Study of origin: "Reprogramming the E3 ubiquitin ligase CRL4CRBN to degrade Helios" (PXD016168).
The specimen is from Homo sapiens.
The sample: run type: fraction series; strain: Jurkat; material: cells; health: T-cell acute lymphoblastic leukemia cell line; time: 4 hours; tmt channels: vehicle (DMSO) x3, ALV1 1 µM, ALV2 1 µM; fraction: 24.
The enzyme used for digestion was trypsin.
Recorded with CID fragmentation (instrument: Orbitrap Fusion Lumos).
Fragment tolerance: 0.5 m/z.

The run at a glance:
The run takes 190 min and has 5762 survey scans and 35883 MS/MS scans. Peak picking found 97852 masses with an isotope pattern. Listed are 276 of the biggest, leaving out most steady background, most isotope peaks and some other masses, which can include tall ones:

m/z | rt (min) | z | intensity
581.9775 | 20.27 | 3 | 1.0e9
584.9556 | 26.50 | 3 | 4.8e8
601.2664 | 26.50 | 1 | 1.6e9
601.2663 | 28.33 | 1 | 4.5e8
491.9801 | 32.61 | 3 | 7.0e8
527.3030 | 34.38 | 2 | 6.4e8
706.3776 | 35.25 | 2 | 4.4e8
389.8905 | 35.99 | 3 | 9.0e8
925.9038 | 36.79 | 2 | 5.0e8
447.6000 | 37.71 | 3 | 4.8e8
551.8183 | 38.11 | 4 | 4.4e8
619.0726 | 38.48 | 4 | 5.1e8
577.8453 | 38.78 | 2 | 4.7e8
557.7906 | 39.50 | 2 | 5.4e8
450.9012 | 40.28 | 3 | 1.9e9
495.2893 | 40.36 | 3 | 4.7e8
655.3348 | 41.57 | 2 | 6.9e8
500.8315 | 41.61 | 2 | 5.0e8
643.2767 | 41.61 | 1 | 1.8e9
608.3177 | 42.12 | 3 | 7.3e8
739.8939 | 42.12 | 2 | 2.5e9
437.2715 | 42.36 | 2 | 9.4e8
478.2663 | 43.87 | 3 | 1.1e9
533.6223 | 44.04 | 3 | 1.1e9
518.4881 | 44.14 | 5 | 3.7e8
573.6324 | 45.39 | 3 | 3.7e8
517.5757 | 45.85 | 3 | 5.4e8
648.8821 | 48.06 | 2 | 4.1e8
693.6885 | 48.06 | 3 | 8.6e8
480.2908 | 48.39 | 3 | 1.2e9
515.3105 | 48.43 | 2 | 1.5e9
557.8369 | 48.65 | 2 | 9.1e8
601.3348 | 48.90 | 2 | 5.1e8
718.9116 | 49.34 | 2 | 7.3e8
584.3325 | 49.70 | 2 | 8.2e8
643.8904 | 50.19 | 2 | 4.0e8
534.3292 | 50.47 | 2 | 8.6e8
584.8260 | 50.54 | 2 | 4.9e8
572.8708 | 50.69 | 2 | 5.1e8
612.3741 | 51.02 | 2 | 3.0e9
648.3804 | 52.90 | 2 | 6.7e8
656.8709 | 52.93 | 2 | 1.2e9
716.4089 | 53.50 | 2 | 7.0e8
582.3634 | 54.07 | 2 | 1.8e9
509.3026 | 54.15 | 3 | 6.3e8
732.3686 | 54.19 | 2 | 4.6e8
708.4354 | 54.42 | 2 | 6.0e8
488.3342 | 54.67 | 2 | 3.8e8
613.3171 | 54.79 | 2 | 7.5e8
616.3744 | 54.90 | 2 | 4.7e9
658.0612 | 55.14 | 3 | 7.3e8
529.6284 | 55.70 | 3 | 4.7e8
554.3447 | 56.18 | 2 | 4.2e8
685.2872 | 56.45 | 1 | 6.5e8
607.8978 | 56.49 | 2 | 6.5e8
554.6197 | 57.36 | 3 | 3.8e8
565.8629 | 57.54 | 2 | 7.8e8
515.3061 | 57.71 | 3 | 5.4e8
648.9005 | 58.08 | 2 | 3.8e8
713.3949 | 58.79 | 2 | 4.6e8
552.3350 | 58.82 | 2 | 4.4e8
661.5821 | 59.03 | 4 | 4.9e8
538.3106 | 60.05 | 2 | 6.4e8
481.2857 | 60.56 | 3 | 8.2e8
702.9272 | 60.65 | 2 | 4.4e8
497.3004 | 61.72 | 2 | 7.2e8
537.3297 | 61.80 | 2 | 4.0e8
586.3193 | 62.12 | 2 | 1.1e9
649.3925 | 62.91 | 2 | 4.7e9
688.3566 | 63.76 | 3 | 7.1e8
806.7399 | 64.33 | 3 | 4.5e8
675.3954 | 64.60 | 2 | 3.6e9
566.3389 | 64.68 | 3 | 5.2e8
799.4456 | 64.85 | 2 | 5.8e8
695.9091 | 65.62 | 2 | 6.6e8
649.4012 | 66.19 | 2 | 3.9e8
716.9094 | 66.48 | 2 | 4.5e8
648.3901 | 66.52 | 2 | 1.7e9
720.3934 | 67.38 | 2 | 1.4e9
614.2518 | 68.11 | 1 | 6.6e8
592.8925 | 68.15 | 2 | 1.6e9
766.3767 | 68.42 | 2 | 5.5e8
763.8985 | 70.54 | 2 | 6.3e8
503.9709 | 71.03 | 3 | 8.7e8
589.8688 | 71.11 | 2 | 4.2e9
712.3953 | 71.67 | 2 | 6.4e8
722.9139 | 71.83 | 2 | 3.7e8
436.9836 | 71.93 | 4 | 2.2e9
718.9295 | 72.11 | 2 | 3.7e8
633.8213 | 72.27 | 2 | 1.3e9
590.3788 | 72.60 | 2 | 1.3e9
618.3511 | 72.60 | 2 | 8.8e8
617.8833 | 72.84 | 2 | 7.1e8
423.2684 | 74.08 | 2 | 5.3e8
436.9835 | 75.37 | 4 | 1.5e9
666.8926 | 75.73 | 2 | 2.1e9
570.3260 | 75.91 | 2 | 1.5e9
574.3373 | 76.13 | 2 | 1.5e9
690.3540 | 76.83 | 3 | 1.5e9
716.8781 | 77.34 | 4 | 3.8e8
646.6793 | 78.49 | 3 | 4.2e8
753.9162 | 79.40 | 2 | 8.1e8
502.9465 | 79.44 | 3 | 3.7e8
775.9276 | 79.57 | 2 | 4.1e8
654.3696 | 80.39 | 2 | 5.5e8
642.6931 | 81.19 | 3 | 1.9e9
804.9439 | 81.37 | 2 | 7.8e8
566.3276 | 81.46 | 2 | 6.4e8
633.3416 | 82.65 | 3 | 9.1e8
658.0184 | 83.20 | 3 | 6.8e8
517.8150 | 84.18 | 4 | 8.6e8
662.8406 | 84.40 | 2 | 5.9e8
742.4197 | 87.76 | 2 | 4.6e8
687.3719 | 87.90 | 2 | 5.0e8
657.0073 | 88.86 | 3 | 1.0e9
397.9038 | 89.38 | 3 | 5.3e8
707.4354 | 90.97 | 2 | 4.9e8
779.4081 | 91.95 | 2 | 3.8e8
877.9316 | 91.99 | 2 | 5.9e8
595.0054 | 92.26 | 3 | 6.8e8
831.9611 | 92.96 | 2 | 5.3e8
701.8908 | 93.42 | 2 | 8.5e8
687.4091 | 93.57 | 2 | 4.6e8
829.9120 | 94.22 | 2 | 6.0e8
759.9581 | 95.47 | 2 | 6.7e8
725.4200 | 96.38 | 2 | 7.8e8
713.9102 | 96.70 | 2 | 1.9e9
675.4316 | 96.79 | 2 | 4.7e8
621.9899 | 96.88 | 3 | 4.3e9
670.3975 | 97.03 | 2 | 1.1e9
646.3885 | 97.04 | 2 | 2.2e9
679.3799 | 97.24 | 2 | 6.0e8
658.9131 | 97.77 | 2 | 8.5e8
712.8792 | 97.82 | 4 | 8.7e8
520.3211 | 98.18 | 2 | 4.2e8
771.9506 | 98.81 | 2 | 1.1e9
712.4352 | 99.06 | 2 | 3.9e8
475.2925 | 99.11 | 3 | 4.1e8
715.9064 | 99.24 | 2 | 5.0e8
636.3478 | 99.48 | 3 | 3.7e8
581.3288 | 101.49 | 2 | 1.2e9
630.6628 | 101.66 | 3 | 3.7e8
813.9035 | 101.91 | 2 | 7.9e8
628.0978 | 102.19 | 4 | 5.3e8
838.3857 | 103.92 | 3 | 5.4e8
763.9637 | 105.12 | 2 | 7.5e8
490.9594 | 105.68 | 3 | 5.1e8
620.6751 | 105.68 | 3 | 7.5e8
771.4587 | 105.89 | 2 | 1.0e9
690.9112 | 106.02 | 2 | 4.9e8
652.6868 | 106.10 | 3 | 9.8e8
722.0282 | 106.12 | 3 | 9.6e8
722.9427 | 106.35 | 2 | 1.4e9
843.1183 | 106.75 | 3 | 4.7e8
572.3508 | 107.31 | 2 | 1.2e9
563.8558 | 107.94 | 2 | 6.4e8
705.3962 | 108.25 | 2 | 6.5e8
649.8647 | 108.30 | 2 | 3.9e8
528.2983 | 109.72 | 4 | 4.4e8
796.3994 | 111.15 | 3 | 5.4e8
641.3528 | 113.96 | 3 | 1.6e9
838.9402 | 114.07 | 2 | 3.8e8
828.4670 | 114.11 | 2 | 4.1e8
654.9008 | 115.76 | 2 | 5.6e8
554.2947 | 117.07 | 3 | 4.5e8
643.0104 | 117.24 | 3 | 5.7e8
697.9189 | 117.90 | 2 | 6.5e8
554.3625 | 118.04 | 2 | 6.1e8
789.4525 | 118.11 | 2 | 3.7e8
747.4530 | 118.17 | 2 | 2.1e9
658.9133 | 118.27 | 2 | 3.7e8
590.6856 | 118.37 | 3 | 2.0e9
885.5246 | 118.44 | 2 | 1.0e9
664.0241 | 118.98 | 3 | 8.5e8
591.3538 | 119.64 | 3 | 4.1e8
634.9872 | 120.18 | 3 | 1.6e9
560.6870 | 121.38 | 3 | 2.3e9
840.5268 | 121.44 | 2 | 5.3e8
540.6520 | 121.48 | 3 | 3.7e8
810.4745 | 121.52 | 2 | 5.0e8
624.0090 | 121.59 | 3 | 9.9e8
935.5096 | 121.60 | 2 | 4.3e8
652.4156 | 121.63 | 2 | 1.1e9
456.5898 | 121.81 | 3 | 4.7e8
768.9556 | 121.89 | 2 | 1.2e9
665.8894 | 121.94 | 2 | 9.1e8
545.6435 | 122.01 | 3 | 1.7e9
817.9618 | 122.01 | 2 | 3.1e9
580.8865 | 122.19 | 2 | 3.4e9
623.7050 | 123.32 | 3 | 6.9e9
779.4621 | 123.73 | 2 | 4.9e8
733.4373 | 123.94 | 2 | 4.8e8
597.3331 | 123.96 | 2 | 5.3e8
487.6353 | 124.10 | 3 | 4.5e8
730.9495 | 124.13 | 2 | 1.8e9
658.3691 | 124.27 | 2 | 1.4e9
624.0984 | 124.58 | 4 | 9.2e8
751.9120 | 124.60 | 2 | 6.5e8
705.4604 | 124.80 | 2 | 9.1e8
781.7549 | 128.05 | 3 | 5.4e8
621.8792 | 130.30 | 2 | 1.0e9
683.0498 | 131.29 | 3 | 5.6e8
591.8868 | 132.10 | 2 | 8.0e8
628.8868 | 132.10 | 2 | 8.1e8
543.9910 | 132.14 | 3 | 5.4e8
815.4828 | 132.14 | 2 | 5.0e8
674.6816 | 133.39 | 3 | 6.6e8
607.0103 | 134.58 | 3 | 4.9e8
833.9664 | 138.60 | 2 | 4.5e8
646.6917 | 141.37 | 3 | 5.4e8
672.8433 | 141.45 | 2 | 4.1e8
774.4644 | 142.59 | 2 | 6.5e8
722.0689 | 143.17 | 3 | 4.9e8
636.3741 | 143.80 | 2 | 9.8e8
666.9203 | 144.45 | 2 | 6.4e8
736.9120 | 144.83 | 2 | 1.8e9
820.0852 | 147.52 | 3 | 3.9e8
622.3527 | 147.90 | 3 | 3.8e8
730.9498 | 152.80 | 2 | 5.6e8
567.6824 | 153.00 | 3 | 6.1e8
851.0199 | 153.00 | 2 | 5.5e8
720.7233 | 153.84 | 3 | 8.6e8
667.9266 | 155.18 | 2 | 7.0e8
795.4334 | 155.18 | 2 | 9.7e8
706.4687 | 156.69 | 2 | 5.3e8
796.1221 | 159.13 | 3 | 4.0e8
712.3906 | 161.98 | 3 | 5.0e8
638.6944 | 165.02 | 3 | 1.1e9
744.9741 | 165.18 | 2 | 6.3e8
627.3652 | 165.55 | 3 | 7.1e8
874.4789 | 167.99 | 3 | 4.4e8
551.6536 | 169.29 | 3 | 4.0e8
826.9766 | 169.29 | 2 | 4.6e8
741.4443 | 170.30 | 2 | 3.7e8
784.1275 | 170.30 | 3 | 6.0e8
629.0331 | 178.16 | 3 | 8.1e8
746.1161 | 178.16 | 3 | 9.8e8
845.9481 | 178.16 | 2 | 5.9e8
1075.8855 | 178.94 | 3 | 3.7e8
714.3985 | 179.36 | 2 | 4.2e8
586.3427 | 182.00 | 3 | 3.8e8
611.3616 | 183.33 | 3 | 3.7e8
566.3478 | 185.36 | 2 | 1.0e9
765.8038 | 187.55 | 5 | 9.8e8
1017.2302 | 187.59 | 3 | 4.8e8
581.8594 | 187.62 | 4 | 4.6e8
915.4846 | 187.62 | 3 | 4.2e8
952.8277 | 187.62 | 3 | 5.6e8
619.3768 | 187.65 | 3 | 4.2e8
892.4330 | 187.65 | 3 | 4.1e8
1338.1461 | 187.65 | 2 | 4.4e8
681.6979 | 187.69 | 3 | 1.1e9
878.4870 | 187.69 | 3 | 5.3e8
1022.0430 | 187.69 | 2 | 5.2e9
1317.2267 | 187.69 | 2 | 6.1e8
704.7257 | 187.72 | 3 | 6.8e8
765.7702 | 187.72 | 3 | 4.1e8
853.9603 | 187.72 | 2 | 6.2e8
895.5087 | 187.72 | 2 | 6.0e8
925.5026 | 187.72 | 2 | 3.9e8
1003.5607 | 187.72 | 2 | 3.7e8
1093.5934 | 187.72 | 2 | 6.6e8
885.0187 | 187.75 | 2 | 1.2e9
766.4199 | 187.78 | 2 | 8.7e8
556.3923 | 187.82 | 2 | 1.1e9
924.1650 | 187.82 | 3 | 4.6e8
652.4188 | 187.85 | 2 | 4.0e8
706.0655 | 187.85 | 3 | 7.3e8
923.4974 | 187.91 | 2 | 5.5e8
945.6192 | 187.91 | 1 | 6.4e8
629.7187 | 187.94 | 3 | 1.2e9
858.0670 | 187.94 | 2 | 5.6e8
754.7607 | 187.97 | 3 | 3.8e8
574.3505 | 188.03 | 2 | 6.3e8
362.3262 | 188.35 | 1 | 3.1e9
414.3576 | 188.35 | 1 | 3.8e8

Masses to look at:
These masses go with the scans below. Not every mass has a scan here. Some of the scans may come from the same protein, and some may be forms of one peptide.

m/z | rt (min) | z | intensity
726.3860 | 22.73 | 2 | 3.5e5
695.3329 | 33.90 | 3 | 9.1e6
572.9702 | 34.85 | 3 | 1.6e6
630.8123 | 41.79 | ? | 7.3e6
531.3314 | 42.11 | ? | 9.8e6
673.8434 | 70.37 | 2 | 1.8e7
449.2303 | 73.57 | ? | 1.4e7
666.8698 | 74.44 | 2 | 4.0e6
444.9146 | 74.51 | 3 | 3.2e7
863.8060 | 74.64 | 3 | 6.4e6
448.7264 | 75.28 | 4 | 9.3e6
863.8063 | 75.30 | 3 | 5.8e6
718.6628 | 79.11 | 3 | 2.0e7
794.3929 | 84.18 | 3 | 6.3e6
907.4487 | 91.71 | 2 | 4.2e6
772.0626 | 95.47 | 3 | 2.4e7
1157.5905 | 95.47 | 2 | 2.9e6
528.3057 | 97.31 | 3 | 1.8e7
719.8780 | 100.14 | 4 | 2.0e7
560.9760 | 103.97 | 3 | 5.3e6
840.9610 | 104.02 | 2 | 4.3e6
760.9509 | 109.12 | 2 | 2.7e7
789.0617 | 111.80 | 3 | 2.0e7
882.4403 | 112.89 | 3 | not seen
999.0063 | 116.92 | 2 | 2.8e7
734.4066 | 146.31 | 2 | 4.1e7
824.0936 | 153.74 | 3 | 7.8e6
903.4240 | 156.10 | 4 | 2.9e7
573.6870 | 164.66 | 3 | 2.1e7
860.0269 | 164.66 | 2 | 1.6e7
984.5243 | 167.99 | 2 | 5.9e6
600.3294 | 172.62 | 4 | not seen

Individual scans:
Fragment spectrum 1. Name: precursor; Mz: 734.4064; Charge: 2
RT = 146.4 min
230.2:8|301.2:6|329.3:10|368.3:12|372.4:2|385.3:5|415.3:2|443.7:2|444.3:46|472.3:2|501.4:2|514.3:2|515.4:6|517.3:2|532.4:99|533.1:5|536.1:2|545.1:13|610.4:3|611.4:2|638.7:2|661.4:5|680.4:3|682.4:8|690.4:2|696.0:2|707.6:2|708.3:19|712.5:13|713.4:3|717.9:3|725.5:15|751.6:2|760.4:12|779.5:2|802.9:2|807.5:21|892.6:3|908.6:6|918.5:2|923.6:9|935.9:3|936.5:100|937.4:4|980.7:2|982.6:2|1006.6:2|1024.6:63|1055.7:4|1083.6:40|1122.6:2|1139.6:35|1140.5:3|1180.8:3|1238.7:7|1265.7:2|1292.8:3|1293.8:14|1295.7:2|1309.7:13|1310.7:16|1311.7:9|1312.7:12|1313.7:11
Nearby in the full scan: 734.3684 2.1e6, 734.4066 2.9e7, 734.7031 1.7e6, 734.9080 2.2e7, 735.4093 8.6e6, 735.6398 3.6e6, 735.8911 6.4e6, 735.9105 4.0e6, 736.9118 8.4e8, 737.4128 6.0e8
Top hit: [TMT6plex]-VDTYVEFPLR
Conf.: near certain, 99%
Competing matches: none
Source protein: Ubiquitin carboxyl-terminal hydrolase 3 (USP3, Q9Y6I4)
What each peak is:
301.2: a1
329.3: b1
368.3: y3-NH3
385.3: y3
444.3: b2
514.3: y4-H2O
515.4: y4-NH3
517.3: a3
532.4: y4
661.4: y5
680.4: a4
690.4: b4-H2O
708.3: b4
725.5: precursor-H2O^2
760.4: y6
807.5: b5
908.6: a6
918.5: b6-H2O
923.6: y7
936.5: b6
937.4: b6 13C
1006.6: y8-H2O
1024.6: y8
1055.7: a7
1083.6: b7
1122.6: y9-NH3
1139.6: y9
1140.5: y9 13C
1180.8: b8
1293.8: b9

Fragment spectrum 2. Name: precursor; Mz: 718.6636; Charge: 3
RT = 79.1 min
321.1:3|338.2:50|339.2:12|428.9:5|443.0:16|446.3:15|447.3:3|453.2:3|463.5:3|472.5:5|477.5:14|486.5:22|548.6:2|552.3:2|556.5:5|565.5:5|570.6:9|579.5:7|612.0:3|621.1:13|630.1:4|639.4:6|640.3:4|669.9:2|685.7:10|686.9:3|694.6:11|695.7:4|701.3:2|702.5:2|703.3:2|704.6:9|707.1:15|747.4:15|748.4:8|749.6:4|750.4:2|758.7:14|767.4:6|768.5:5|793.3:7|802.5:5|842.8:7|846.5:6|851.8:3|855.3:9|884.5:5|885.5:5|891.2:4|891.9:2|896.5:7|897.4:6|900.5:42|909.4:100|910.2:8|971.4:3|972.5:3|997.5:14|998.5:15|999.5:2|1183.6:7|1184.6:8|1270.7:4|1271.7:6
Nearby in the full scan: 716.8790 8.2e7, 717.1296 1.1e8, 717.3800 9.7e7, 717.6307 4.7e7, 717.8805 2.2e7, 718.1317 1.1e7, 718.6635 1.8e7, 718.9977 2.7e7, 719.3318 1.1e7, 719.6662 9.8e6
Top hit: [TMT6plex]-TDWDHSWTEQSVDYR
Conf.: near certain, 99%
Competing matches: none
Source protein: Cytokine receptor common subunit gamma (IL2RG, P31785)
What each peak is:
338.2: y2
443.0: b5^2
446.3: b2
447.3: b2 13C
453.2: y3
477.5: b6-H2O^2
486.5: b6^2
552.3: y4
570.6: y13^3 or b7-H2O^2
579.5: b7^2
639.4: y5
694.6: b9^2
704.6: y11^2
747.4: b4
748.4: b4 13C
758.7: b10^2
767.4: y6
855.3: y13^2
884.5: b5
896.5: y7
909.4: b13^2
971.4: b6
997.5: y8
1183.6: y9
1270.7: y10

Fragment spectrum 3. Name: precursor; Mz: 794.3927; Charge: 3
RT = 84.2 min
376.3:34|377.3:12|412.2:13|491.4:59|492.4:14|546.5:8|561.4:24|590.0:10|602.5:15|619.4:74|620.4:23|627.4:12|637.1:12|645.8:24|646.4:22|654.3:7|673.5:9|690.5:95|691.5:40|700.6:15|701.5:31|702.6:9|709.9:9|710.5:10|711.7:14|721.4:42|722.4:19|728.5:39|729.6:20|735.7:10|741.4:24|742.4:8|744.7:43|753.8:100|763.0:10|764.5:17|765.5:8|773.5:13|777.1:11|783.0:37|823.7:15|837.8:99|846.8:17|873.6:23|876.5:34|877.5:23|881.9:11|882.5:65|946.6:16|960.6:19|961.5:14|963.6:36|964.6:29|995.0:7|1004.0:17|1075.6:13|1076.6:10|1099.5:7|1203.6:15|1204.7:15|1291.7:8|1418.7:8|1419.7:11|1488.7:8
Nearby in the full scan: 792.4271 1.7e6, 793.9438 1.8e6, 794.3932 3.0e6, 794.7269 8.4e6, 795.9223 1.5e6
Top hit: [TMT6plex]-M[Oxidation]ALC[Carbamidomethyl]APADQSQSWAQDK[TMT6plex]
Conf.: near certain, 99%
Competing matches: none
Source protein: Integrator complex subunit 2 (INTS2, Q9H0H0)
What each peak is:
376.3: y1
491.4: y2
492.4: y2 13C
546.5: y7^2
561.4: b3
590.0: y8^2
602.5: b9^2 or y3-NH3
619.4: y3
620.4: y3 13C
637.1: b10-H2O^2
645.8: b10^2
654.3: y9^2
673.5: y4-NH3
690.5: y4
691.5: y4 13C
709.9: b11^2
711.7: y10^2
721.4: b4
722.4: b4 13C
753.8: b12^2
764.5: a5
846.8: b13^2
876.5: y5
877.5: y5 13C
881.9: b14^2
960.6: b7
961.5: b7 13C
963.6: y6
1075.6: b8
1076.6: b8 13C
1203.6: b9
1418.7: b11
1488.7: b12-NH3

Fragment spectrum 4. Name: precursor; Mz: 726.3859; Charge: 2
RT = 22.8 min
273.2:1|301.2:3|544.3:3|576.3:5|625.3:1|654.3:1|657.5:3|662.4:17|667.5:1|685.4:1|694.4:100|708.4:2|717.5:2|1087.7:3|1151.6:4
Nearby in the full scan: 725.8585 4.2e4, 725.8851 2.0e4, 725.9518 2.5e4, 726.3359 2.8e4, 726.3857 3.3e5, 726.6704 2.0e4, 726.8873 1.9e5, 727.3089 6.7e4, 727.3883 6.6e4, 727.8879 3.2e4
Top hit: [TMT6plex]-APGM[Oxidation]EPTM[Oxidation]K[TMT6plex]
Conf.: toss-up, 60%
Competing matches: none
Source protein: CCR4-NOT transcription complex subunit 2 (CNOT2, Q9NZN8), if the peptide is right
What each peak is:
273.2: a1
301.2: b1
576.3: y8^2
1151.6: y8

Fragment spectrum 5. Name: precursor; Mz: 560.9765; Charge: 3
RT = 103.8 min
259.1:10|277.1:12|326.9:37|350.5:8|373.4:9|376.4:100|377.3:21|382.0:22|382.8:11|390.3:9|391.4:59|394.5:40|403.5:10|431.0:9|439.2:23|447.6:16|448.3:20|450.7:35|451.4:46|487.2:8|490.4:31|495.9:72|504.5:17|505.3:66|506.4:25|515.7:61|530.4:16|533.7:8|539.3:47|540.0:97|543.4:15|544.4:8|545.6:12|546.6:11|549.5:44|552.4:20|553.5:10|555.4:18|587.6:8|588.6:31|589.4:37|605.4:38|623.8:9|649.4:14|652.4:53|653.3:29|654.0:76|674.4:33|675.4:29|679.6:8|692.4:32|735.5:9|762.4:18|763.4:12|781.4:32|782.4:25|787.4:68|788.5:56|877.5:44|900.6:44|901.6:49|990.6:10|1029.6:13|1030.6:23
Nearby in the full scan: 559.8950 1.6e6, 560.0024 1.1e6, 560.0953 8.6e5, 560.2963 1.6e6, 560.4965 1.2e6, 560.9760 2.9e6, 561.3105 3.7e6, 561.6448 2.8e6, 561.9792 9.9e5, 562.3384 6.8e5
Top hit: [TMT6plex]-SEVELLEM[Oxidation]EK[TMT6plex]
Conf.: near certain, 99%
Competing matches: none
Source protein: MORC family CW-type zinc finger protein 3 (MORC3, Q14149)
What each peak is:
326.9: y3^2
376.4: y1
377.3: y1 13C
391.4: y4^2
394.5: b5^2
447.6: y5^2
450.7: b6^2
504.5: y6^2
505.3: y2
506.4: y2 13C
515.7: b7^2
555.4: precursor-H2O^3
652.4: y3
653.3: y3 13C
674.4: b4
781.4: y4
787.4: b5
900.6: b6
990.6: y6-NH3
1029.6: b7

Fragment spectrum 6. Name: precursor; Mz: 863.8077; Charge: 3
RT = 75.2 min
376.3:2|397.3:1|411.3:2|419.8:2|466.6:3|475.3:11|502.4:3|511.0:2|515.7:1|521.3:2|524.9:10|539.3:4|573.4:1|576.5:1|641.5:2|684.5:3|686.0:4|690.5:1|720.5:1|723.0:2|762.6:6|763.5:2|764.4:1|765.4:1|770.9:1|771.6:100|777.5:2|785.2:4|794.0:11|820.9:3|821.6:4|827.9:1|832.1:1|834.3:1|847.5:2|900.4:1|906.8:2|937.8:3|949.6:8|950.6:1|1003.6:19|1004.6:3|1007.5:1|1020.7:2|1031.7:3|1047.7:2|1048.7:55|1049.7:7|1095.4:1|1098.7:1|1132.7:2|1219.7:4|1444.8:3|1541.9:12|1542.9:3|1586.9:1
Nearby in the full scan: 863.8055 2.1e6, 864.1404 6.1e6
Top hit: [TMT6plex]-LLNNHQVPPQSEPESNSLK[TMT6plex]
Conf.: near certain, 99%
Competing matches: none
Source protein: MORC family CW-type zinc finger protein 3 (MORC3, Q14149)
What each peak is:
475.3: b6^2
502.4: y7^2
524.9: b7^2
684.5: b4
686.0: b10^2
762.6: y12-H2O^2
771.6: y12^2
777.5: y5
785.2: b12-H2O^2
794.0: b12^2
820.9: y13^2
821.6: b5
949.6: b6
950.6: b6 13C
1003.6: y7
1004.6: y7 13C
1020.7: a7
1031.7: b7-NH3
1048.7: b7
1049.7: b7 13C
1132.7: y8
1219.7: y9
1444.8: y11
1541.9: y12
1542.9: y12 13C
1586.9: b12

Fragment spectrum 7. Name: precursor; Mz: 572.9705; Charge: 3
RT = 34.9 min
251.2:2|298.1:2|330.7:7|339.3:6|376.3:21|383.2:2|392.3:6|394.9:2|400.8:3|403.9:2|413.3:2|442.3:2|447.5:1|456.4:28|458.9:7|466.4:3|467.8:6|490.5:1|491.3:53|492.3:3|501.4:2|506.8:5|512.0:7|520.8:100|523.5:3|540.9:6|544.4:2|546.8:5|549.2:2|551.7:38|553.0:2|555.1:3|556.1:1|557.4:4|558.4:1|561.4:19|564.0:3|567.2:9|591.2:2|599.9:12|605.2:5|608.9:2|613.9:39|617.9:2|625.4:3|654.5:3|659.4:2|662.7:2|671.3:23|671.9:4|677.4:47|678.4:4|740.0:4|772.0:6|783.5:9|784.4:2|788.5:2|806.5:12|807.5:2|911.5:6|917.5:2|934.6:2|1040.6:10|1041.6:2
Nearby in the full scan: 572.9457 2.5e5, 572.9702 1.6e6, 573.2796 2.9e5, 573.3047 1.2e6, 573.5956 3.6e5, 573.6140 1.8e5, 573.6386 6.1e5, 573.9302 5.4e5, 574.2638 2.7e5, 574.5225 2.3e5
Top hit: [TMT6plex]-HVTSEQEWDK[TMT6plex]
Conf.: near certain, 99%
Competing matches: none
Source protein: Squalene synthase (FDFT1, P37268)
What each peak is:
376.3: y1
392.3: b5^2
456.4: b6^2
466.4: b2
467.8: y5^2
491.3: y2
492.3: y2 13C
520.8: b7^2
613.9: b8^2
654.5: b4
659.4: y3-H2O
671.3: b9^2
677.4: y3
678.4: y3 13C
783.5: b5
784.4: b5 13C
806.5: y4
807.5: y4 13C
911.5: b6
1040.6: b7
1041.6: b7 13C

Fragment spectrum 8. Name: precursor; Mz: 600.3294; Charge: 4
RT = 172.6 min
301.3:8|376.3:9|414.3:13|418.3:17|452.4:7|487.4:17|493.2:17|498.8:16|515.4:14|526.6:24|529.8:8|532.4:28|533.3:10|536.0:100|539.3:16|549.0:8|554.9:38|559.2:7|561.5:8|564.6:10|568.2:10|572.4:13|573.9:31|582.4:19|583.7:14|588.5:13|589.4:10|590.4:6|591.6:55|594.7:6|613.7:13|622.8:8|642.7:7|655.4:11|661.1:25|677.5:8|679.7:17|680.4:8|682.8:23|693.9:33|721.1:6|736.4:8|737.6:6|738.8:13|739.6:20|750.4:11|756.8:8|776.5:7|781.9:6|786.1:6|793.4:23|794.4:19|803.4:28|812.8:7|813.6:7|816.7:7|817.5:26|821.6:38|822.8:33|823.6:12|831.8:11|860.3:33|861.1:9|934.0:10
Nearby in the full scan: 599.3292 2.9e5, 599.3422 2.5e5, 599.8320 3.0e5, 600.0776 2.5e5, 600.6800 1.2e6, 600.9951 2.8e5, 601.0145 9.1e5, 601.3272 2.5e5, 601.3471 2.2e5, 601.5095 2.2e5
Top hit: [TMT6plex]-YLLDHLHLELQGGFNGVSR via the M+1 peak
Conf.: near certain, 98%
Competing matches: none
Source protein: Ubiquitin carboxyl-terminal hydrolase 3 (USP3, Q9Y6I4)
What each peak is:
418.3: y4
452.4: y9-H2O^2
493.2: b10^3 or b6^2
532.4: y5
533.3: y5 13C
536.0: b11^3
554.9: b12^3
561.5: b7^2
582.4: y11^2
591.6: a3
682.8: b9^2
736.4: y7
776.5: y8-NH3
793.4: y8
803.4: b11^2
831.8: b12^2
860.3: b13^2

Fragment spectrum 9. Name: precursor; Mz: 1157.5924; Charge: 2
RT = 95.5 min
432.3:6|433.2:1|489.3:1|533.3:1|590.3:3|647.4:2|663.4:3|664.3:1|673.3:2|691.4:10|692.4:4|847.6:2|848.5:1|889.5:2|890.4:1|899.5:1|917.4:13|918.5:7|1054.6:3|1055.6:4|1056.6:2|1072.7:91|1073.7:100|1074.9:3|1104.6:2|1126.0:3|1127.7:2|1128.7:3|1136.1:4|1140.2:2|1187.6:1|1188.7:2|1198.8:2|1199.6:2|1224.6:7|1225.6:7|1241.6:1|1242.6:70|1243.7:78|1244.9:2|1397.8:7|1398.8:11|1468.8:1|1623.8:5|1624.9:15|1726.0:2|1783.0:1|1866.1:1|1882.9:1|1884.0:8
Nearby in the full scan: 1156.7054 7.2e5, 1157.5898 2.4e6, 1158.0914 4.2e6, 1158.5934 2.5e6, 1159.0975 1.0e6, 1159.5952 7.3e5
Top hit: [TMT6plex]-SDTGTPEPLDPQGSLSLSQR
Conf.: very likely, 90%
Competing matches: none
Source protein: Rho GTPase-activating protein 9 (ARHGAP9, Q9BRR9)
What each peak is:
432.3: b2
433.2: b2 13C
533.3: b3
663.4: a5
673.3: b5-H2O
691.4: b5
692.4: b5 13C
847.6: y8
848.5: y8 13C
917.4: b7
918.5: b7 13C
1054.6: y10-H2O
1055.6: y10-NH3
1056.6: y10-NH3 13C
1072.7: y10
1127.7: b9
1224.6: b10-H2O
1242.6: b10
1397.8: y13
1623.8: y15

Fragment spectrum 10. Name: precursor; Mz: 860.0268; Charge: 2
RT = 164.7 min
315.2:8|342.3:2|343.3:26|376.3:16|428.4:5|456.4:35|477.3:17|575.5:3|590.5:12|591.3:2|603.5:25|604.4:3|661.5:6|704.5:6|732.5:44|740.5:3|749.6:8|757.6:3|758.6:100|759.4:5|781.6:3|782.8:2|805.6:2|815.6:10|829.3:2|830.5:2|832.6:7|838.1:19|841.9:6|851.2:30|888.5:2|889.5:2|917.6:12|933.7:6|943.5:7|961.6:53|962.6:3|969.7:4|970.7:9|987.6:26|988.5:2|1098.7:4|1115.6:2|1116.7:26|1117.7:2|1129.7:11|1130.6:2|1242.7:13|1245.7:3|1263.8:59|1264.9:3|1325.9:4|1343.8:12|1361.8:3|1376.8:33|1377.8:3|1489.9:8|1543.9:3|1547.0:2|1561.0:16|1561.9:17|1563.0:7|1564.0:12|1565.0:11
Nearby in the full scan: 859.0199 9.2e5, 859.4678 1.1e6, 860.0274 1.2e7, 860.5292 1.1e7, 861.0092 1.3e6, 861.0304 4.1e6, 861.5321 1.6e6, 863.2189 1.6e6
Top hit: [TMT6plex]-LIFEQTPALTK[TMT6plex]
Conf.: near certain, 99%
Competing matches: none
Source protein: Zinc finger protein 8 (ZNF8, P17098)
What each peak is:
315.2: a1
343.3: b1
376.3: y1
428.4: a2
456.4: b2
477.3: y2
575.5: a3
590.5: y3
591.3: y3 13C
603.5: b3
604.4: b3 13C
661.5: y4
704.5: a4
732.5: b4
740.5: y5-H2O
758.6: y5
759.4: y5 13C
832.6: a5
851.2: precursor-H2O^2
933.7: a6
943.5: b6-H2O
961.6: b6
962.6: b6 13C
969.7: y7-H2O
970.7: y7-NH3
987.6: y7
988.5: y7 13C
1098.7: y8-H2O
1116.7: y8
1117.7: y8 13C
1129.7: b8
1130.6: b8 13C
1242.7: b9
1245.7: y9-H2O
1263.8: y9
1264.9: y9 13C
1325.9: b10-H2O
1343.8: b10
1376.8: y10
1377.8: y10 13C

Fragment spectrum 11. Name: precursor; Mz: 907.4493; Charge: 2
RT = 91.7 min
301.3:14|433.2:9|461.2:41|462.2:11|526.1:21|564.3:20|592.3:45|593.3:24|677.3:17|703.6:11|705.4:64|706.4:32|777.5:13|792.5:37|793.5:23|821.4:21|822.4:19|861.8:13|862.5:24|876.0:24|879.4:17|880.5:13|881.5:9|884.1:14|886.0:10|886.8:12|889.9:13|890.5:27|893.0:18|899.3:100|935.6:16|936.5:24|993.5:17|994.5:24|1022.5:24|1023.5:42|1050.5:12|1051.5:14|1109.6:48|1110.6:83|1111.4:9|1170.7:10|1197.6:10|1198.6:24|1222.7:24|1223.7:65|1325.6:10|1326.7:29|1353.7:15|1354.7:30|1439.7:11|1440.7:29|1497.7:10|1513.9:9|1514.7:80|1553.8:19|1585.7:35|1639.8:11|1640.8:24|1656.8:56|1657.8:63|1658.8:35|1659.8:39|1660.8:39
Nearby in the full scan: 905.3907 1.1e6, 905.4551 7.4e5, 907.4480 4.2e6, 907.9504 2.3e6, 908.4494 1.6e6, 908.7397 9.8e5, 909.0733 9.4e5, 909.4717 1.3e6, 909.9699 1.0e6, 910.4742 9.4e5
Top hit: [TMT6plex]-AC[Carbamidomethyl]MLSSNGFQNISR
Conf.: near certain, 99%
Competing matches: none
Source protein: Histone-lysine N-methyltransferase SETD2 (SETD2, Q9BYW2)
What each peak is:
301.3: b1
433.2: a2
461.2: b2
462.2: b2 13C
564.3: a3
592.3: b3
677.3: a4 or y12^2
705.4: b4
706.4: b4 13C
792.5: b5
793.5: b5 13C
821.4: y7
879.4: b6
935.6: y8
993.5: b7
1022.5: y9
1050.5: b8
1109.6: y10
1197.6: b9
1222.7: y11
1325.6: b10
1353.7: y12
1439.7: b11
1639.8: b13

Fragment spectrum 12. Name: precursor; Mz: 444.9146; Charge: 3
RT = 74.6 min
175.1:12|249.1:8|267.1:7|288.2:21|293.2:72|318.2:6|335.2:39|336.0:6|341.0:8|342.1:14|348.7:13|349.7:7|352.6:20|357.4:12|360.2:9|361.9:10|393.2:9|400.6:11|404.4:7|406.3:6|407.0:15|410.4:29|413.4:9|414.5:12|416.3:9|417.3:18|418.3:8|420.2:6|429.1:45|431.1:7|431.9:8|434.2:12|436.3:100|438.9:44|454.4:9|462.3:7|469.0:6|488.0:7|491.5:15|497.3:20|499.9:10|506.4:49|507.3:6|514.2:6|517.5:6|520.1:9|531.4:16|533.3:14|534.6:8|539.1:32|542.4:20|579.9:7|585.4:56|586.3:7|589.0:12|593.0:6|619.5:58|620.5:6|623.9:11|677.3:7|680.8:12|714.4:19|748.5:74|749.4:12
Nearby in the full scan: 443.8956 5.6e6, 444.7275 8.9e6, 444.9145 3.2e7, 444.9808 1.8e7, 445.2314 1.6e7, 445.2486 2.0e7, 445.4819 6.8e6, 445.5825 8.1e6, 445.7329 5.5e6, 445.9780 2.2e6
Top hit: [TMT6plex]-YLLEHLC[Carbamidomethyl]R
Conf.: near certain, 99%
Competing matches: none
Source protein: Rho GTPase-activating protein 9 (ARHGAP9, Q9BRR9)
What each peak is:
175.1: y1
293.2: y4^2
318.2: y2-NH3
335.2: y2
393.2: b1
414.5: y6^2
438.9: precursor-H2O^3
499.9: b6^2
506.4: b2
507.3: b2 13C
579.9: b7^2
585.4: y4
586.3: y4 13C
619.5: b3
620.5: b3 13C
714.4: y5
748.5: b4
749.4: b4 13C

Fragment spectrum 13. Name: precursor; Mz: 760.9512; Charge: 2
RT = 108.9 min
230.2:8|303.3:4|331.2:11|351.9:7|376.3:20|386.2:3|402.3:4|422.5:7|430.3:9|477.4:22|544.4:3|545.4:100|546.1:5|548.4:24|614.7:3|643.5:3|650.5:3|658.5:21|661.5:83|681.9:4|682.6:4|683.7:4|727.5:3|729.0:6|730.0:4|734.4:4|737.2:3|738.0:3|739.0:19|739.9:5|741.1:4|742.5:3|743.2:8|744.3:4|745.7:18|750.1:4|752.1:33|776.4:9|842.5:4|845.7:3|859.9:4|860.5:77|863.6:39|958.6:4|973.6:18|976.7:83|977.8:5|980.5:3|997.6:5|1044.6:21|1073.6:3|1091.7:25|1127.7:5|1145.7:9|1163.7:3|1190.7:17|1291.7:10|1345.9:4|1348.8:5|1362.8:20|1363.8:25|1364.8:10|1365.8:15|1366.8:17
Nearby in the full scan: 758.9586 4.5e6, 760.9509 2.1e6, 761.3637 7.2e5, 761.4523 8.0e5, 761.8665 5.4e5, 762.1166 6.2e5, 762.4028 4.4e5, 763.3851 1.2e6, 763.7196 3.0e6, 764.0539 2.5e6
Top hit: [TMT6plex]-TVDISDLATK[TMT6plex]
Conf.: near certain, 99%
Competing matches: none
Source protein: Histone-lysine N-methyltransferase SETD2 (SETD2, Q9BYW2)
What each peak is:
303.3: a1
331.2: b1
376.3: y1
402.3: a2
430.3: b2
477.4: y2
545.4: b3
548.4: y3
643.5: y4-H2O
658.5: b4
661.5: y4
727.5: b5-H2O
752.1: precursor-H2O^2
776.4: y5
842.5: b6-H2O
845.7: y6-H2O
860.5: b6
863.6: y6
958.6: y7-H2O
973.6: b7
976.7: y7
977.8: y7 13C
1044.6: b8
1073.6: y8-H2O
1091.7: y8
1127.7: b9-H2O
1145.7: b9
1190.7: y9

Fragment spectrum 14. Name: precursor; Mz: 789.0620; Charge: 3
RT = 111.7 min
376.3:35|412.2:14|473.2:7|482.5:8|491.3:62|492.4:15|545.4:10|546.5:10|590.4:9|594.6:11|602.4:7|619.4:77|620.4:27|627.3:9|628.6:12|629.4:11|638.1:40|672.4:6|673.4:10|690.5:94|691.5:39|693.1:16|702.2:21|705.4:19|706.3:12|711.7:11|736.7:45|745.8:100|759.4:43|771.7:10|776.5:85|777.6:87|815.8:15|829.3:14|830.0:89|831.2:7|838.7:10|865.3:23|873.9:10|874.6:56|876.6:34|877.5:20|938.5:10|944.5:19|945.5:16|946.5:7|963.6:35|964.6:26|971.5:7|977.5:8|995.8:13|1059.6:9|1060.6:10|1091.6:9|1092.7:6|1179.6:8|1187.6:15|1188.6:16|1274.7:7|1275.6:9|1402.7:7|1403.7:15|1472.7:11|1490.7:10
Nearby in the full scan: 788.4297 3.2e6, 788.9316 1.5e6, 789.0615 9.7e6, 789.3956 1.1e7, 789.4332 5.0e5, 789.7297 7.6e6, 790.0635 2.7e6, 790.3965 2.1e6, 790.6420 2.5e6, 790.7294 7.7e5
Compared with scan 3, this peptide measures about 15.99 Da lighter. Recurring here: that scan's y1, y2, y3, y4, y5, y6, y7^2 and y10^2. Shifted by that mass: scan 3's b3 to 545.4, b4 to 705.4, b7 to 944.5, b8 to 1059.6, b9 to 1187.6.
Top hit: [TMT6plex]-MALC[Carbamidomethyl]APADQSQSWAQDK[TMT6plex]
Conf.: near certain, 99%
Competing matches: none
Source protein: Integrator complex subunit 2 (INTS2, Q9H0H0)
What each peak is:
376.3: y1
482.5: y6^2
491.3: y2
492.4: y2 13C
545.4: b3
546.5: y7^2
594.6: b9^2
602.4: y3-NH3
619.4: y3
620.4: y3 13C
638.1: b10^2
672.4: y4-H2O
673.4: y4-NH3
690.5: y4
691.5: y4 13C
693.1: b11-H2O^2
705.4: b4
711.7: y10^2
736.7: b12-H2O^2
745.8: b12^2
776.5: b5
831.2: y13^2
838.7: b13^2
873.9: b14^2
876.6: y5
877.5: y5 13C
944.5: b7
963.6: y6
964.6: y6 13C
995.8: b16^2
1059.6: b8
1091.6: y7
1092.7: y7 13C
1187.6: b9
1274.7: b10
1402.7: b11
1403.7: y10-H2O
1472.7: b12-NH3

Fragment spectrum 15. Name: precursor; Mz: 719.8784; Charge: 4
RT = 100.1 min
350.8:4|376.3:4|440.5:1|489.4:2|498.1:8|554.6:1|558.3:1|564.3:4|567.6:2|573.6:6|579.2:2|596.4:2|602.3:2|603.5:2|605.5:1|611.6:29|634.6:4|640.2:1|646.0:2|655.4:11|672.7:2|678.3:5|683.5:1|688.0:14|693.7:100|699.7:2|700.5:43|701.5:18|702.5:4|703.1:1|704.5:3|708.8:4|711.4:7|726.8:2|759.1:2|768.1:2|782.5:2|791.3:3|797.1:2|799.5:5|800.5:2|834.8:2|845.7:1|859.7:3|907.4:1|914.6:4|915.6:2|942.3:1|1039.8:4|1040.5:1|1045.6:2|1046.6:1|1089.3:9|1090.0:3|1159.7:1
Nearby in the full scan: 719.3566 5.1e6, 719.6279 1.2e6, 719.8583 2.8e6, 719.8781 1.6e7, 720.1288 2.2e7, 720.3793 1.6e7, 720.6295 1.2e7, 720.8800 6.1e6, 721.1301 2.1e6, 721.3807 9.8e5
Top hit: [TMT6plex]-K[TMT6plex]YEDIC[Carbamidomethyl]PS[Formyl]THNMDVPNIK[TMT6plex]
Conf.: toss-up, 55%
Competing matches: [TMT6plex]-K[TMT6plex]YEDIC[Carbamidomethyl]PST[Formyl]HNMDVPNIK[TMT6plex] [long shot, 30%]
The fragments leave the site open.
Source protein: Eukaryotic translation initiation factor 5A-1 (EIF5A, P63241) (or a close relative)
What each peak is, taking the likeliest candidate:
350.8: y4^2
376.3: y1
489.4: y2
603.5: y3
611.6: b11^3
634.6: b6^2
655.4: b12^3
693.7: b13^3
699.7: y10^2
700.5: y4
701.5: y4 13C
799.5: y5
800.5: y5 13C
859.7: b10^2
914.6: y6
915.6: y6 13C
1089.3: b14^2

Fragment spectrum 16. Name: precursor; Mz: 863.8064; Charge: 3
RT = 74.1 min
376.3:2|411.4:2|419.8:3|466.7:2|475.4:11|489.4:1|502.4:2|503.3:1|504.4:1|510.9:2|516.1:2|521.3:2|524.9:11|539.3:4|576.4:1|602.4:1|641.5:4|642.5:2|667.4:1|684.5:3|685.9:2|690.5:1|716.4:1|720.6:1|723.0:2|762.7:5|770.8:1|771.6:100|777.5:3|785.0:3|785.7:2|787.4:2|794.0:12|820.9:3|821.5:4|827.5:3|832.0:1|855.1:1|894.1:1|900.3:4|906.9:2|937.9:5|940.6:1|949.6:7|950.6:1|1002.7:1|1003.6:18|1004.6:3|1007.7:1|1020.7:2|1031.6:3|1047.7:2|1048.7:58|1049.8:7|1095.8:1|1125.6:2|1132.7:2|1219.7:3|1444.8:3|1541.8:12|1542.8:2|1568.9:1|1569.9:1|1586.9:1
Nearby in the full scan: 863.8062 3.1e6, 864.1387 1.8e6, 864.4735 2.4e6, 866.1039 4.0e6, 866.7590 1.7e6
Same precursor as scan 6. Recurring here: that scan's y7, y7^2, y8, y9, y11, y12, y12^2 and y13^2.
Top hit: [TMT6plex]-LLNNHQVPPQSEPESNSLK[TMT6plex]
Conf.: near certain, 99%
Competing matches: none
Source protein: MORC family CW-type zinc finger protein 3 (MORC3, Q14149)
What each peak is:
475.4: b6^2
502.4: y7^2
524.9: b7^2
684.5: b4
685.9: b10^2
762.7: y12-H2O^2
771.6: y12^2
777.5: y5
785.0: b12-H2O^2
794.0: b12^2
820.9: y13^2
821.5: b5
949.6: b6
950.6: b6 13C
1003.6: y7
1004.6: y7 13C
1020.7: a7
1031.6: b7-NH3
1048.7: b7
1049.8: b7 13C
1132.7: y8
1219.7: y9
1444.8: y11
1541.8: y12
1542.8: y12 13C
1586.9: b12

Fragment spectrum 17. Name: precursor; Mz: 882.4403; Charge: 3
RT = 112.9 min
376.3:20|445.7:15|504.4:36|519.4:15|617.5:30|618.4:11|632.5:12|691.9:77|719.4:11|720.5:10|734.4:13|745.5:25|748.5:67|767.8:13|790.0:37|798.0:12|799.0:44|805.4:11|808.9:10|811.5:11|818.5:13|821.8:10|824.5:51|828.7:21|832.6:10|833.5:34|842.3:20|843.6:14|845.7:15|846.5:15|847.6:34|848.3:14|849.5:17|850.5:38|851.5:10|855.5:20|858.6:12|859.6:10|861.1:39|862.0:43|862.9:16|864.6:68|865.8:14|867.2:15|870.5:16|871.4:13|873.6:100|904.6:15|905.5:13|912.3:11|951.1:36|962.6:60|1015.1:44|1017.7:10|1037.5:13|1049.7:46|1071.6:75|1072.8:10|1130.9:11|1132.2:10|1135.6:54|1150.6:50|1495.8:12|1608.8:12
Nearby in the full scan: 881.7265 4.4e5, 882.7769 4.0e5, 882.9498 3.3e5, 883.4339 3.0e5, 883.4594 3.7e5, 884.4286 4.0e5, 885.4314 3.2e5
Top hit: [TMT6plex]-C[Carbamidomethyl]SHYLFSEEITSGC[Carbamidomethyl]QLQK[TMT6plex]
Conf.: near certain, 99%
Competing matches: none
Source protein: Cytokine receptor common subunit gamma (IL2RG, P31785)
What each peak is:
376.3: y1
445.7: b5^2
504.4: y2
519.4: b6^2
617.5: y3
618.4: y3 13C
632.5: y9^2
691.9: b9^2
745.5: y4
748.5: b10^2
790.0: b11-H2O^2
799.0: b11^2
833.5: b12-H2O^2
842.3: b12^2
862.0: b13-H2O^2
905.5: y5
951.1: b14^2
962.6: y6
1015.1: b15^2
1037.5: b6
1049.7: y7
1071.6: b16^2
1135.6: b17^2
1150.6: y8
1495.8: b10
1608.8: y12

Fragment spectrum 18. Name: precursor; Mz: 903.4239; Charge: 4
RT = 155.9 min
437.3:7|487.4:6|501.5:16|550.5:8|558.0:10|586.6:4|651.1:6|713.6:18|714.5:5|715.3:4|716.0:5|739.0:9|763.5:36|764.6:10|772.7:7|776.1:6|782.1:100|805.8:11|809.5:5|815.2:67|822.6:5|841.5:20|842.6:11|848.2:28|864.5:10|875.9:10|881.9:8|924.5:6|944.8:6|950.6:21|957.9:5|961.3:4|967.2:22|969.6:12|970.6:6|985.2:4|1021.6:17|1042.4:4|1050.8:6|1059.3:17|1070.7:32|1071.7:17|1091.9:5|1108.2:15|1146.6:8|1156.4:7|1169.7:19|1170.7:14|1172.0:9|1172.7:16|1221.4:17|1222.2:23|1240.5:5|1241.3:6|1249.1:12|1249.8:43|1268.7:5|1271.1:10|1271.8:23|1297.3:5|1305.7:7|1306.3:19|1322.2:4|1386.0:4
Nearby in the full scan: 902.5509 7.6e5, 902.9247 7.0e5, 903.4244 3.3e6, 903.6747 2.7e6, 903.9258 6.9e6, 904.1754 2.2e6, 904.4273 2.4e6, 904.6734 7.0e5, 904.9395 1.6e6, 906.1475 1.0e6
Top hit: [TMT6plex]-EC[Carbamidomethyl]EDTHLGEEVDRNWNEVVTQQYLFDR
Conf.: near certain, 99%
Competing matches: none
Source protein: Nardilysin (NRDC, O43847)
What each peak is:
437.3: y3
501.5: b6^2
550.5: y4
558.0: b7^2
713.6: y5
714.5: y5 13C
739.0: b16^3
763.5: b4
764.6: b4 13C
782.1: b17^3
815.2: b18^3
822.6: b12^2
841.5: y6
842.6: y6 13C
848.2: b19^3
864.5: b5
950.6: y23^3
967.2: b22^3
969.6: y7
970.6: y7 13C
1021.6: b23^3
1050.8: b15^2
1070.7: y8
1071.7: y8 13C
1091.9: y17^2
1156.4: y18^2
1169.7: y9
1170.7: y9 13C
1172.0: b17^2
1249.1: y20^2
1268.7: y10
1271.1: b19^2
1305.7: y21^2
1386.0: b21^2

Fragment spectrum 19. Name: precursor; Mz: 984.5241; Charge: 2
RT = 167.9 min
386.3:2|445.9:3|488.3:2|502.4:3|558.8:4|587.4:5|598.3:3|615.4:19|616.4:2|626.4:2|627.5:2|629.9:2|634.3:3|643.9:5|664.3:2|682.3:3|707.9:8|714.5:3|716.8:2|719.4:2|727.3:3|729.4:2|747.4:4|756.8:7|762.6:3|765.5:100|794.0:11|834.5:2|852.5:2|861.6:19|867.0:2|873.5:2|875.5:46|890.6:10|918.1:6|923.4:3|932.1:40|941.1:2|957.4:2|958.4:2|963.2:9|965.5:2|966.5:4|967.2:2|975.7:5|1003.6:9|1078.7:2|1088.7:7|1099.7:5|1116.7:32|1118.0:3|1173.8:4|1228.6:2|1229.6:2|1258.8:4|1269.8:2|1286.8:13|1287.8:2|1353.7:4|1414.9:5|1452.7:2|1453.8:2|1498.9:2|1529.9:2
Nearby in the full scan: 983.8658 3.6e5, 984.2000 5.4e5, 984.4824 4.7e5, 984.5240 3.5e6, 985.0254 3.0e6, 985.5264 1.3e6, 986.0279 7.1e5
Top hit: [TMT6plex]-RNDFQLIGIQDGYLS
Conf.: near certain, 99%
Competing matches: none
Source protein: Eukaryotic translation initiation factor 5A-1 (EIF5A, P63241) (or a close relative)
What each peak is:
386.3: b1
587.4: a3
598.3: b3-NH3
615.4: b3
616.4: b3 13C
664.3: y6-H2O
682.3: y6
762.6: b4
765.5: b11^2
794.0: b12^2
834.5: y8-H2O
852.5: y8
873.5: b5-NH3
875.5: b13^2
890.6: b5
932.1: b14^2
965.5: y9
1003.6: b6
1078.7: y10
1088.7: a7
1099.7: b7-NH3
1116.7: b7
1173.8: b8
1258.8: a9
1269.8: b9-NH3
1286.8: b9
1287.8: b9 13C
1353.7: y12
1414.9: b10
1529.9: b11

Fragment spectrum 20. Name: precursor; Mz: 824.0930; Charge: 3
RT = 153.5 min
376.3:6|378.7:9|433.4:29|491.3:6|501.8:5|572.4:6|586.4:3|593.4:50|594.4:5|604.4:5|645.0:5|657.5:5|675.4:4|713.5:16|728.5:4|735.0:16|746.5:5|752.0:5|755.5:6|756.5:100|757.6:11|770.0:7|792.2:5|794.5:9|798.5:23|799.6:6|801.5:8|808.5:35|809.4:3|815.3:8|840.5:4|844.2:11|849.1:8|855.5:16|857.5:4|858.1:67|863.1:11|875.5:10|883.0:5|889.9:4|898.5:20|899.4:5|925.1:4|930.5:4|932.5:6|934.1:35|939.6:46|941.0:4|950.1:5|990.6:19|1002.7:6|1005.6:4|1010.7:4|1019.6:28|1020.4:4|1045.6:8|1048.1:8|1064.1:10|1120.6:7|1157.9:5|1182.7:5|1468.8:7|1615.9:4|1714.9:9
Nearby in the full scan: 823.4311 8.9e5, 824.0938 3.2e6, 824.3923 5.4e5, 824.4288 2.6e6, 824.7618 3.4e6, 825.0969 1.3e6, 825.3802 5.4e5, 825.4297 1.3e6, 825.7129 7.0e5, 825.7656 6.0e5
Top hit: TELFIAAEGIHTGQFVYC[Carbamidomethyl]GK[TMT6plex]
Conf.: near certain, 99%
Competing matches: none
Source protein: Large ribosomal subunit protein uL2 (RPL8, P62917)
What each peak is:
376.3: y1
378.7: y4^2
433.4: y2
491.3: b4
501.8: y6^2
586.4: b5-H2O
593.4: y3
604.4: b5
645.0: y9^2
657.5: b6-H2O
675.4: b6
713.5: y10^2
728.5: b7-H2O
735.0: b14^2
746.5: b7
756.5: y4
757.6: y4 13C
770.0: y11^2
798.5: y12^2
808.5: b15^2
849.1: b16-H2O^2
855.5: y5
857.5: b8-H2O
858.1: b16^2
863.1: y13^2
875.5: b8
898.5: y14^2
925.1: y15-H2O^2
930.5: b17-H2O^2
932.5: b9
934.1: y15^2
939.6: b17^2
990.6: y16^2
1002.7: y6
1010.7: b18-H2O^2
1019.6: b18^2
1045.6: b10
1048.1: b19^2
1064.1: y17^2
1120.6: y18^2
1182.7: b11
1468.8: b14
1615.9: b15
1714.9: b16

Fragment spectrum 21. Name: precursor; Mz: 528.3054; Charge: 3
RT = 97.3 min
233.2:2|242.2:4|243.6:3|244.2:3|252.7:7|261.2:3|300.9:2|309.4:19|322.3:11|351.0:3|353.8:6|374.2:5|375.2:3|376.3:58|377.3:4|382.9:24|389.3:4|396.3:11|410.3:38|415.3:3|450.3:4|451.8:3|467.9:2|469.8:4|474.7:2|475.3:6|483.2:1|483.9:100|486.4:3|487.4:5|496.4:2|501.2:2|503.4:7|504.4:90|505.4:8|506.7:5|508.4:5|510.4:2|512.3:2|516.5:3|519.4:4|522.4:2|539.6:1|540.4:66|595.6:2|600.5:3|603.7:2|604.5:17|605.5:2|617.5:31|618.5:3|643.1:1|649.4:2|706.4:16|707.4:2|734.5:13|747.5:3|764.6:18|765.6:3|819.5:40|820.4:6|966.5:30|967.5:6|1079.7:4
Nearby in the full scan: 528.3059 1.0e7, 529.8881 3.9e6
Top hit: [TMT6plex]-ANSM[Oxidation]GLFLQK[TMT6plex]
Conf.: near certain, 99%
Competing matches: none
Source protein: Squalene synthase (FDFT1, P37268)
What each peak is:
252.7: y2^2
309.4: y3^2
353.8: b5^2
376.3: y1
377.3: y1 13C
382.9: y4^2
410.3: b6^2
415.3: b2
483.9: b7^2
486.4: y2-H2O
487.4: y2-NH3
504.4: y2
505.4: y2 13C
540.4: b8^2
600.5: y3-NH3
604.5: b9^2
617.5: y3
618.5: y3 13C
649.4: b4
706.4: b5
707.4: b5 13C
747.5: y4-NH3
764.6: y4
765.6: y4 13C
819.5: b6
820.4: b6 13C
966.5: b7
967.5: b7 13C
1079.7: b8

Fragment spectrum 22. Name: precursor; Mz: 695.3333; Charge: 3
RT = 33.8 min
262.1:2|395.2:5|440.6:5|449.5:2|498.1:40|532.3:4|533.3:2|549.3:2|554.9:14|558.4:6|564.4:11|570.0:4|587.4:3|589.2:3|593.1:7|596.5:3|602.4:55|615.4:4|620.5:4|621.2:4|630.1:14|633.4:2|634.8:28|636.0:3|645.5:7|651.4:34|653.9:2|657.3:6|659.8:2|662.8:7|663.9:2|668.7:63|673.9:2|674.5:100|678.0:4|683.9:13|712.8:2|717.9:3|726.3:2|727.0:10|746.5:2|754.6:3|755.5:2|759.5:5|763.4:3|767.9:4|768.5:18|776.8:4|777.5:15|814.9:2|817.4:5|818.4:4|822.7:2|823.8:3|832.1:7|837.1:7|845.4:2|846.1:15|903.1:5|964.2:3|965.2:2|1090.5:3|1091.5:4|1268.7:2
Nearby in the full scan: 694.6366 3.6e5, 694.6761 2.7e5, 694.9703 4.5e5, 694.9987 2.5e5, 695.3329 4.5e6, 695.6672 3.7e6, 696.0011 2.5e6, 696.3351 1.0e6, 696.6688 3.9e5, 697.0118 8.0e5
Top hit: [TMT6plex]-K[TMT6plex]YEDIC[Carbamidomethyl]PSTHNM[Oxidation]D
Conf.: near certain, 98%
Competing matches: none
Source protein: Eukaryotic translation initiation factor 5A-1 (EIF5A, P63241) (or a close relative)
What each peak is:
395.2: y3
498.1: b4^2
532.3: y4
533.3: y4 13C
564.4: b10^3
587.4: b1
633.4: y5
634.8: b6^2
651.4: b12^3
726.3: b8^2
776.8: b9^2
817.4: y7
845.4: b10^2
1090.5: y9

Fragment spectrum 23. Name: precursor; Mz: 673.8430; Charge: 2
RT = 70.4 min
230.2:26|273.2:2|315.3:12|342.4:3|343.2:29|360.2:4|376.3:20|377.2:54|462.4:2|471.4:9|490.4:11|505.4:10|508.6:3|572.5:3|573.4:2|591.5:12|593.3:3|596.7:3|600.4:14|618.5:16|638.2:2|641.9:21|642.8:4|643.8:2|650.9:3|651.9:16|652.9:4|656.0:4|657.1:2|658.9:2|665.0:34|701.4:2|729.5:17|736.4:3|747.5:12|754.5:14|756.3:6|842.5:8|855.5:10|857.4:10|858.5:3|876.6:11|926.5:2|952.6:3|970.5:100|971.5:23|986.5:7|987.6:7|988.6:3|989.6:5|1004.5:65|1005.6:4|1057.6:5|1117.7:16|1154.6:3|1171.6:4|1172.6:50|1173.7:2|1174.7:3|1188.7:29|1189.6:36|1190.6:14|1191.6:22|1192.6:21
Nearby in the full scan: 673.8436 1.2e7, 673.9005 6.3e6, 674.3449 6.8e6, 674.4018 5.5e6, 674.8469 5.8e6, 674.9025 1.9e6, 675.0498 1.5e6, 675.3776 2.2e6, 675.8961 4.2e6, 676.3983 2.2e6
Top hit: [TMT6plex]-IFTYTDSDR
Conf.: near certain, 99%
Competing matches: none
Source protein: Tectonic-like complex member MKS1 (MKS1, Q9NXB0)
What each peak is:
273.2: y2-NH3
315.3: a1
343.2: b1
360.2: y3-NH3
377.2: y3
462.4: a2
490.4: b2
591.5: b3
593.3: y5
665.0: precursor-H2O^2
736.4: b4-H2O
754.5: b4
756.3: y6
855.5: b5
857.4: y7
858.5: y7 13C
952.6: b6-H2O
970.5: b6
971.5: b6 13C
986.5: y8-H2O
1004.5: y8
1005.6: y8 13C
1057.6: b7
1154.6: b8-H2O
1172.6: b8
1173.7: b8 13C

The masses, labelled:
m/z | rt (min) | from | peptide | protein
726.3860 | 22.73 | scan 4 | [TMT6plex]-APGM[Oxidation]EPTM[Oxidation]K[TMT6plex] (uncertain) | CNOT2, if the peptide is right
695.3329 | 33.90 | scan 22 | [TMT6plex]-K[TMT6plex]YEDIC[Carbamidomethyl]PSTHNM[Oxidation]D | EIF5A (or a close relative)
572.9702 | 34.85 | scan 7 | [TMT6plex]-HVTSEQEWDK[TMT6plex] | FDFT1
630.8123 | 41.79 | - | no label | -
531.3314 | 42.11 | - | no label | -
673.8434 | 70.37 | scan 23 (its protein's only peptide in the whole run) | [TMT6plex]-IFTYTDSDR | MKS1 (rests on one peptide)
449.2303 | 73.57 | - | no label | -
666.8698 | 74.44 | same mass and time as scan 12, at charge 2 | [TMT6plex]-YLLEHLC[Carbamidomethyl]R | ARHGAP9
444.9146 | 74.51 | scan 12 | [TMT6plex]-YLLEHLC[Carbamidomethyl]R | ARHGAP9
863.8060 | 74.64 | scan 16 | [TMT6plex]-LLNNHQVPPQSEPESNSLK[TMT6plex] | MORC3
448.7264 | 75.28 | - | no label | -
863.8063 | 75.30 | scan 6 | [TMT6plex]-LLNNHQVPPQSEPESNSLK[TMT6plex] | MORC3
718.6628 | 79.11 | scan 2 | [TMT6plex]-TDWDHSWTEQSVDYR | IL2RG
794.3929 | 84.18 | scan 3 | [TMT6plex]-M[Oxidation]ALC[Carbamidomethyl]APADQSQSWAQDK[TMT6plex] | INTS2
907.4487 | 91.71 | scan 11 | [TMT6plex]-AC[Carbamidomethyl]MLSSNGFQNISR | SETD2
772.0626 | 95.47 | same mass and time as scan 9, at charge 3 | [TMT6plex]-SDTGTPEPLDPQGSLSLSQR | ARHGAP9
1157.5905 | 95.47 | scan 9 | [TMT6plex]-SDTGTPEPLDPQGSLSLSQR | ARHGAP9
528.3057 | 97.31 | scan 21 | [TMT6plex]-ANSM[Oxidation]GLFLQK[TMT6plex] | FDFT1
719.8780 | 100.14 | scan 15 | [TMT6plex]-K[TMT6plex]YEDIC[Carbamidomethyl]PS[Formyl]THNMDVPNIK[TMT6plex] (site uncertain) | EIF5A (or a close relative)
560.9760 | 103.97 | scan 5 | [TMT6plex]-SEVELLEM[Oxidation]EK[TMT6plex] | MORC3
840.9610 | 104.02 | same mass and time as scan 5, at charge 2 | [TMT6plex]-SEVELLEM[Oxidation]EK[TMT6plex] | MORC3
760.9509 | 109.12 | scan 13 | [TMT6plex]-TVDISDLATK[TMT6plex] | SETD2
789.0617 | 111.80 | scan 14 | [TMT6plex]-MALC[Carbamidomethyl]APADQSQSWAQDK[TMT6plex] | INTS2
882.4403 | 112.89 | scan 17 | [TMT6plex]-C[Carbamidomethyl]SHYLFSEEITSGC[Carbamidomethyl]QLQK[TMT6plex] | IL2RG
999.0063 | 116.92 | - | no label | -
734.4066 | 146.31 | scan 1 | [TMT6plex]-VDTYVEFPLR | USP3
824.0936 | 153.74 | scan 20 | TELFIAAEGIHTGQFVYC[Carbamidomethyl]GK[TMT6plex] | RPL8
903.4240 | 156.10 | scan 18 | [TMT6plex]-EC[Carbamidomethyl]EDTHLGEEVDRNWNEVVTQQYLFDR | NRDC
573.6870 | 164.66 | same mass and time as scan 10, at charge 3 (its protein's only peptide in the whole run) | [TMT6plex]-LIFEQTPALTK[TMT6plex] | ZNF8 (rests on one peptide)
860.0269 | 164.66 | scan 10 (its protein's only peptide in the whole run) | [TMT6plex]-LIFEQTPALTK[TMT6plex] | ZNF8 (rests on one peptide)
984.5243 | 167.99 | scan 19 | [TMT6plex]-RNDFQLIGIQDGYLS | EIF5A (or a close relative)
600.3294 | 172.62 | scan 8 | [TMT6plex]-YLLDHLHLELQGGFNGVSR via the M+1 peak | USP3

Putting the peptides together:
- Scans 1 and 8: 2 peptides of Ubiquitin carboxyl-terminal hydrolase 3 (USP3, Q9Y6I4). These scans cover residues 267-285 and 424-433 of its 520 residues.
- Scans 2 and 17: 2 peptides of Cytokine receptor common subunit gamma (IL2RG, P31785). These scans cover residues 102-119 and 191-205 of its 369 residues.
- Scans 5, 6 and 16: 2 peptides of MORC family CW-type zinc finger protein 3 (MORC3, Q14149). These scans cover residues 524-542 and 835-844 of its 939 residues.
- Scans 7 and 21: 2 peptides of Squalene synthase (FDFT1, P37268). These scans cover residues 161-170 and 204-213 of its 417 residues.
- Scans 9 and 12: 2 peptides of Rho GTPase-activating protein 9 (ARHGAP9, Q9BRR9). These scans cover residues 279-298 and 687-694 of its 750 residues.
- Scans 11 and 13: 2 peptides of Histone-lysine N-methyltransferase SETD2 (SETD2, Q9BYW2). These scans cover residues 713-726 and 2002-2011 of its 2564 residues.
- Scans 15, 19 and 22: 3 peptides of Eukaryotic translation initiation factor 5A-1 (EIF5A, P63241). These scans cover residues 68-100 of its 154 residues. Each could also come from a close relative.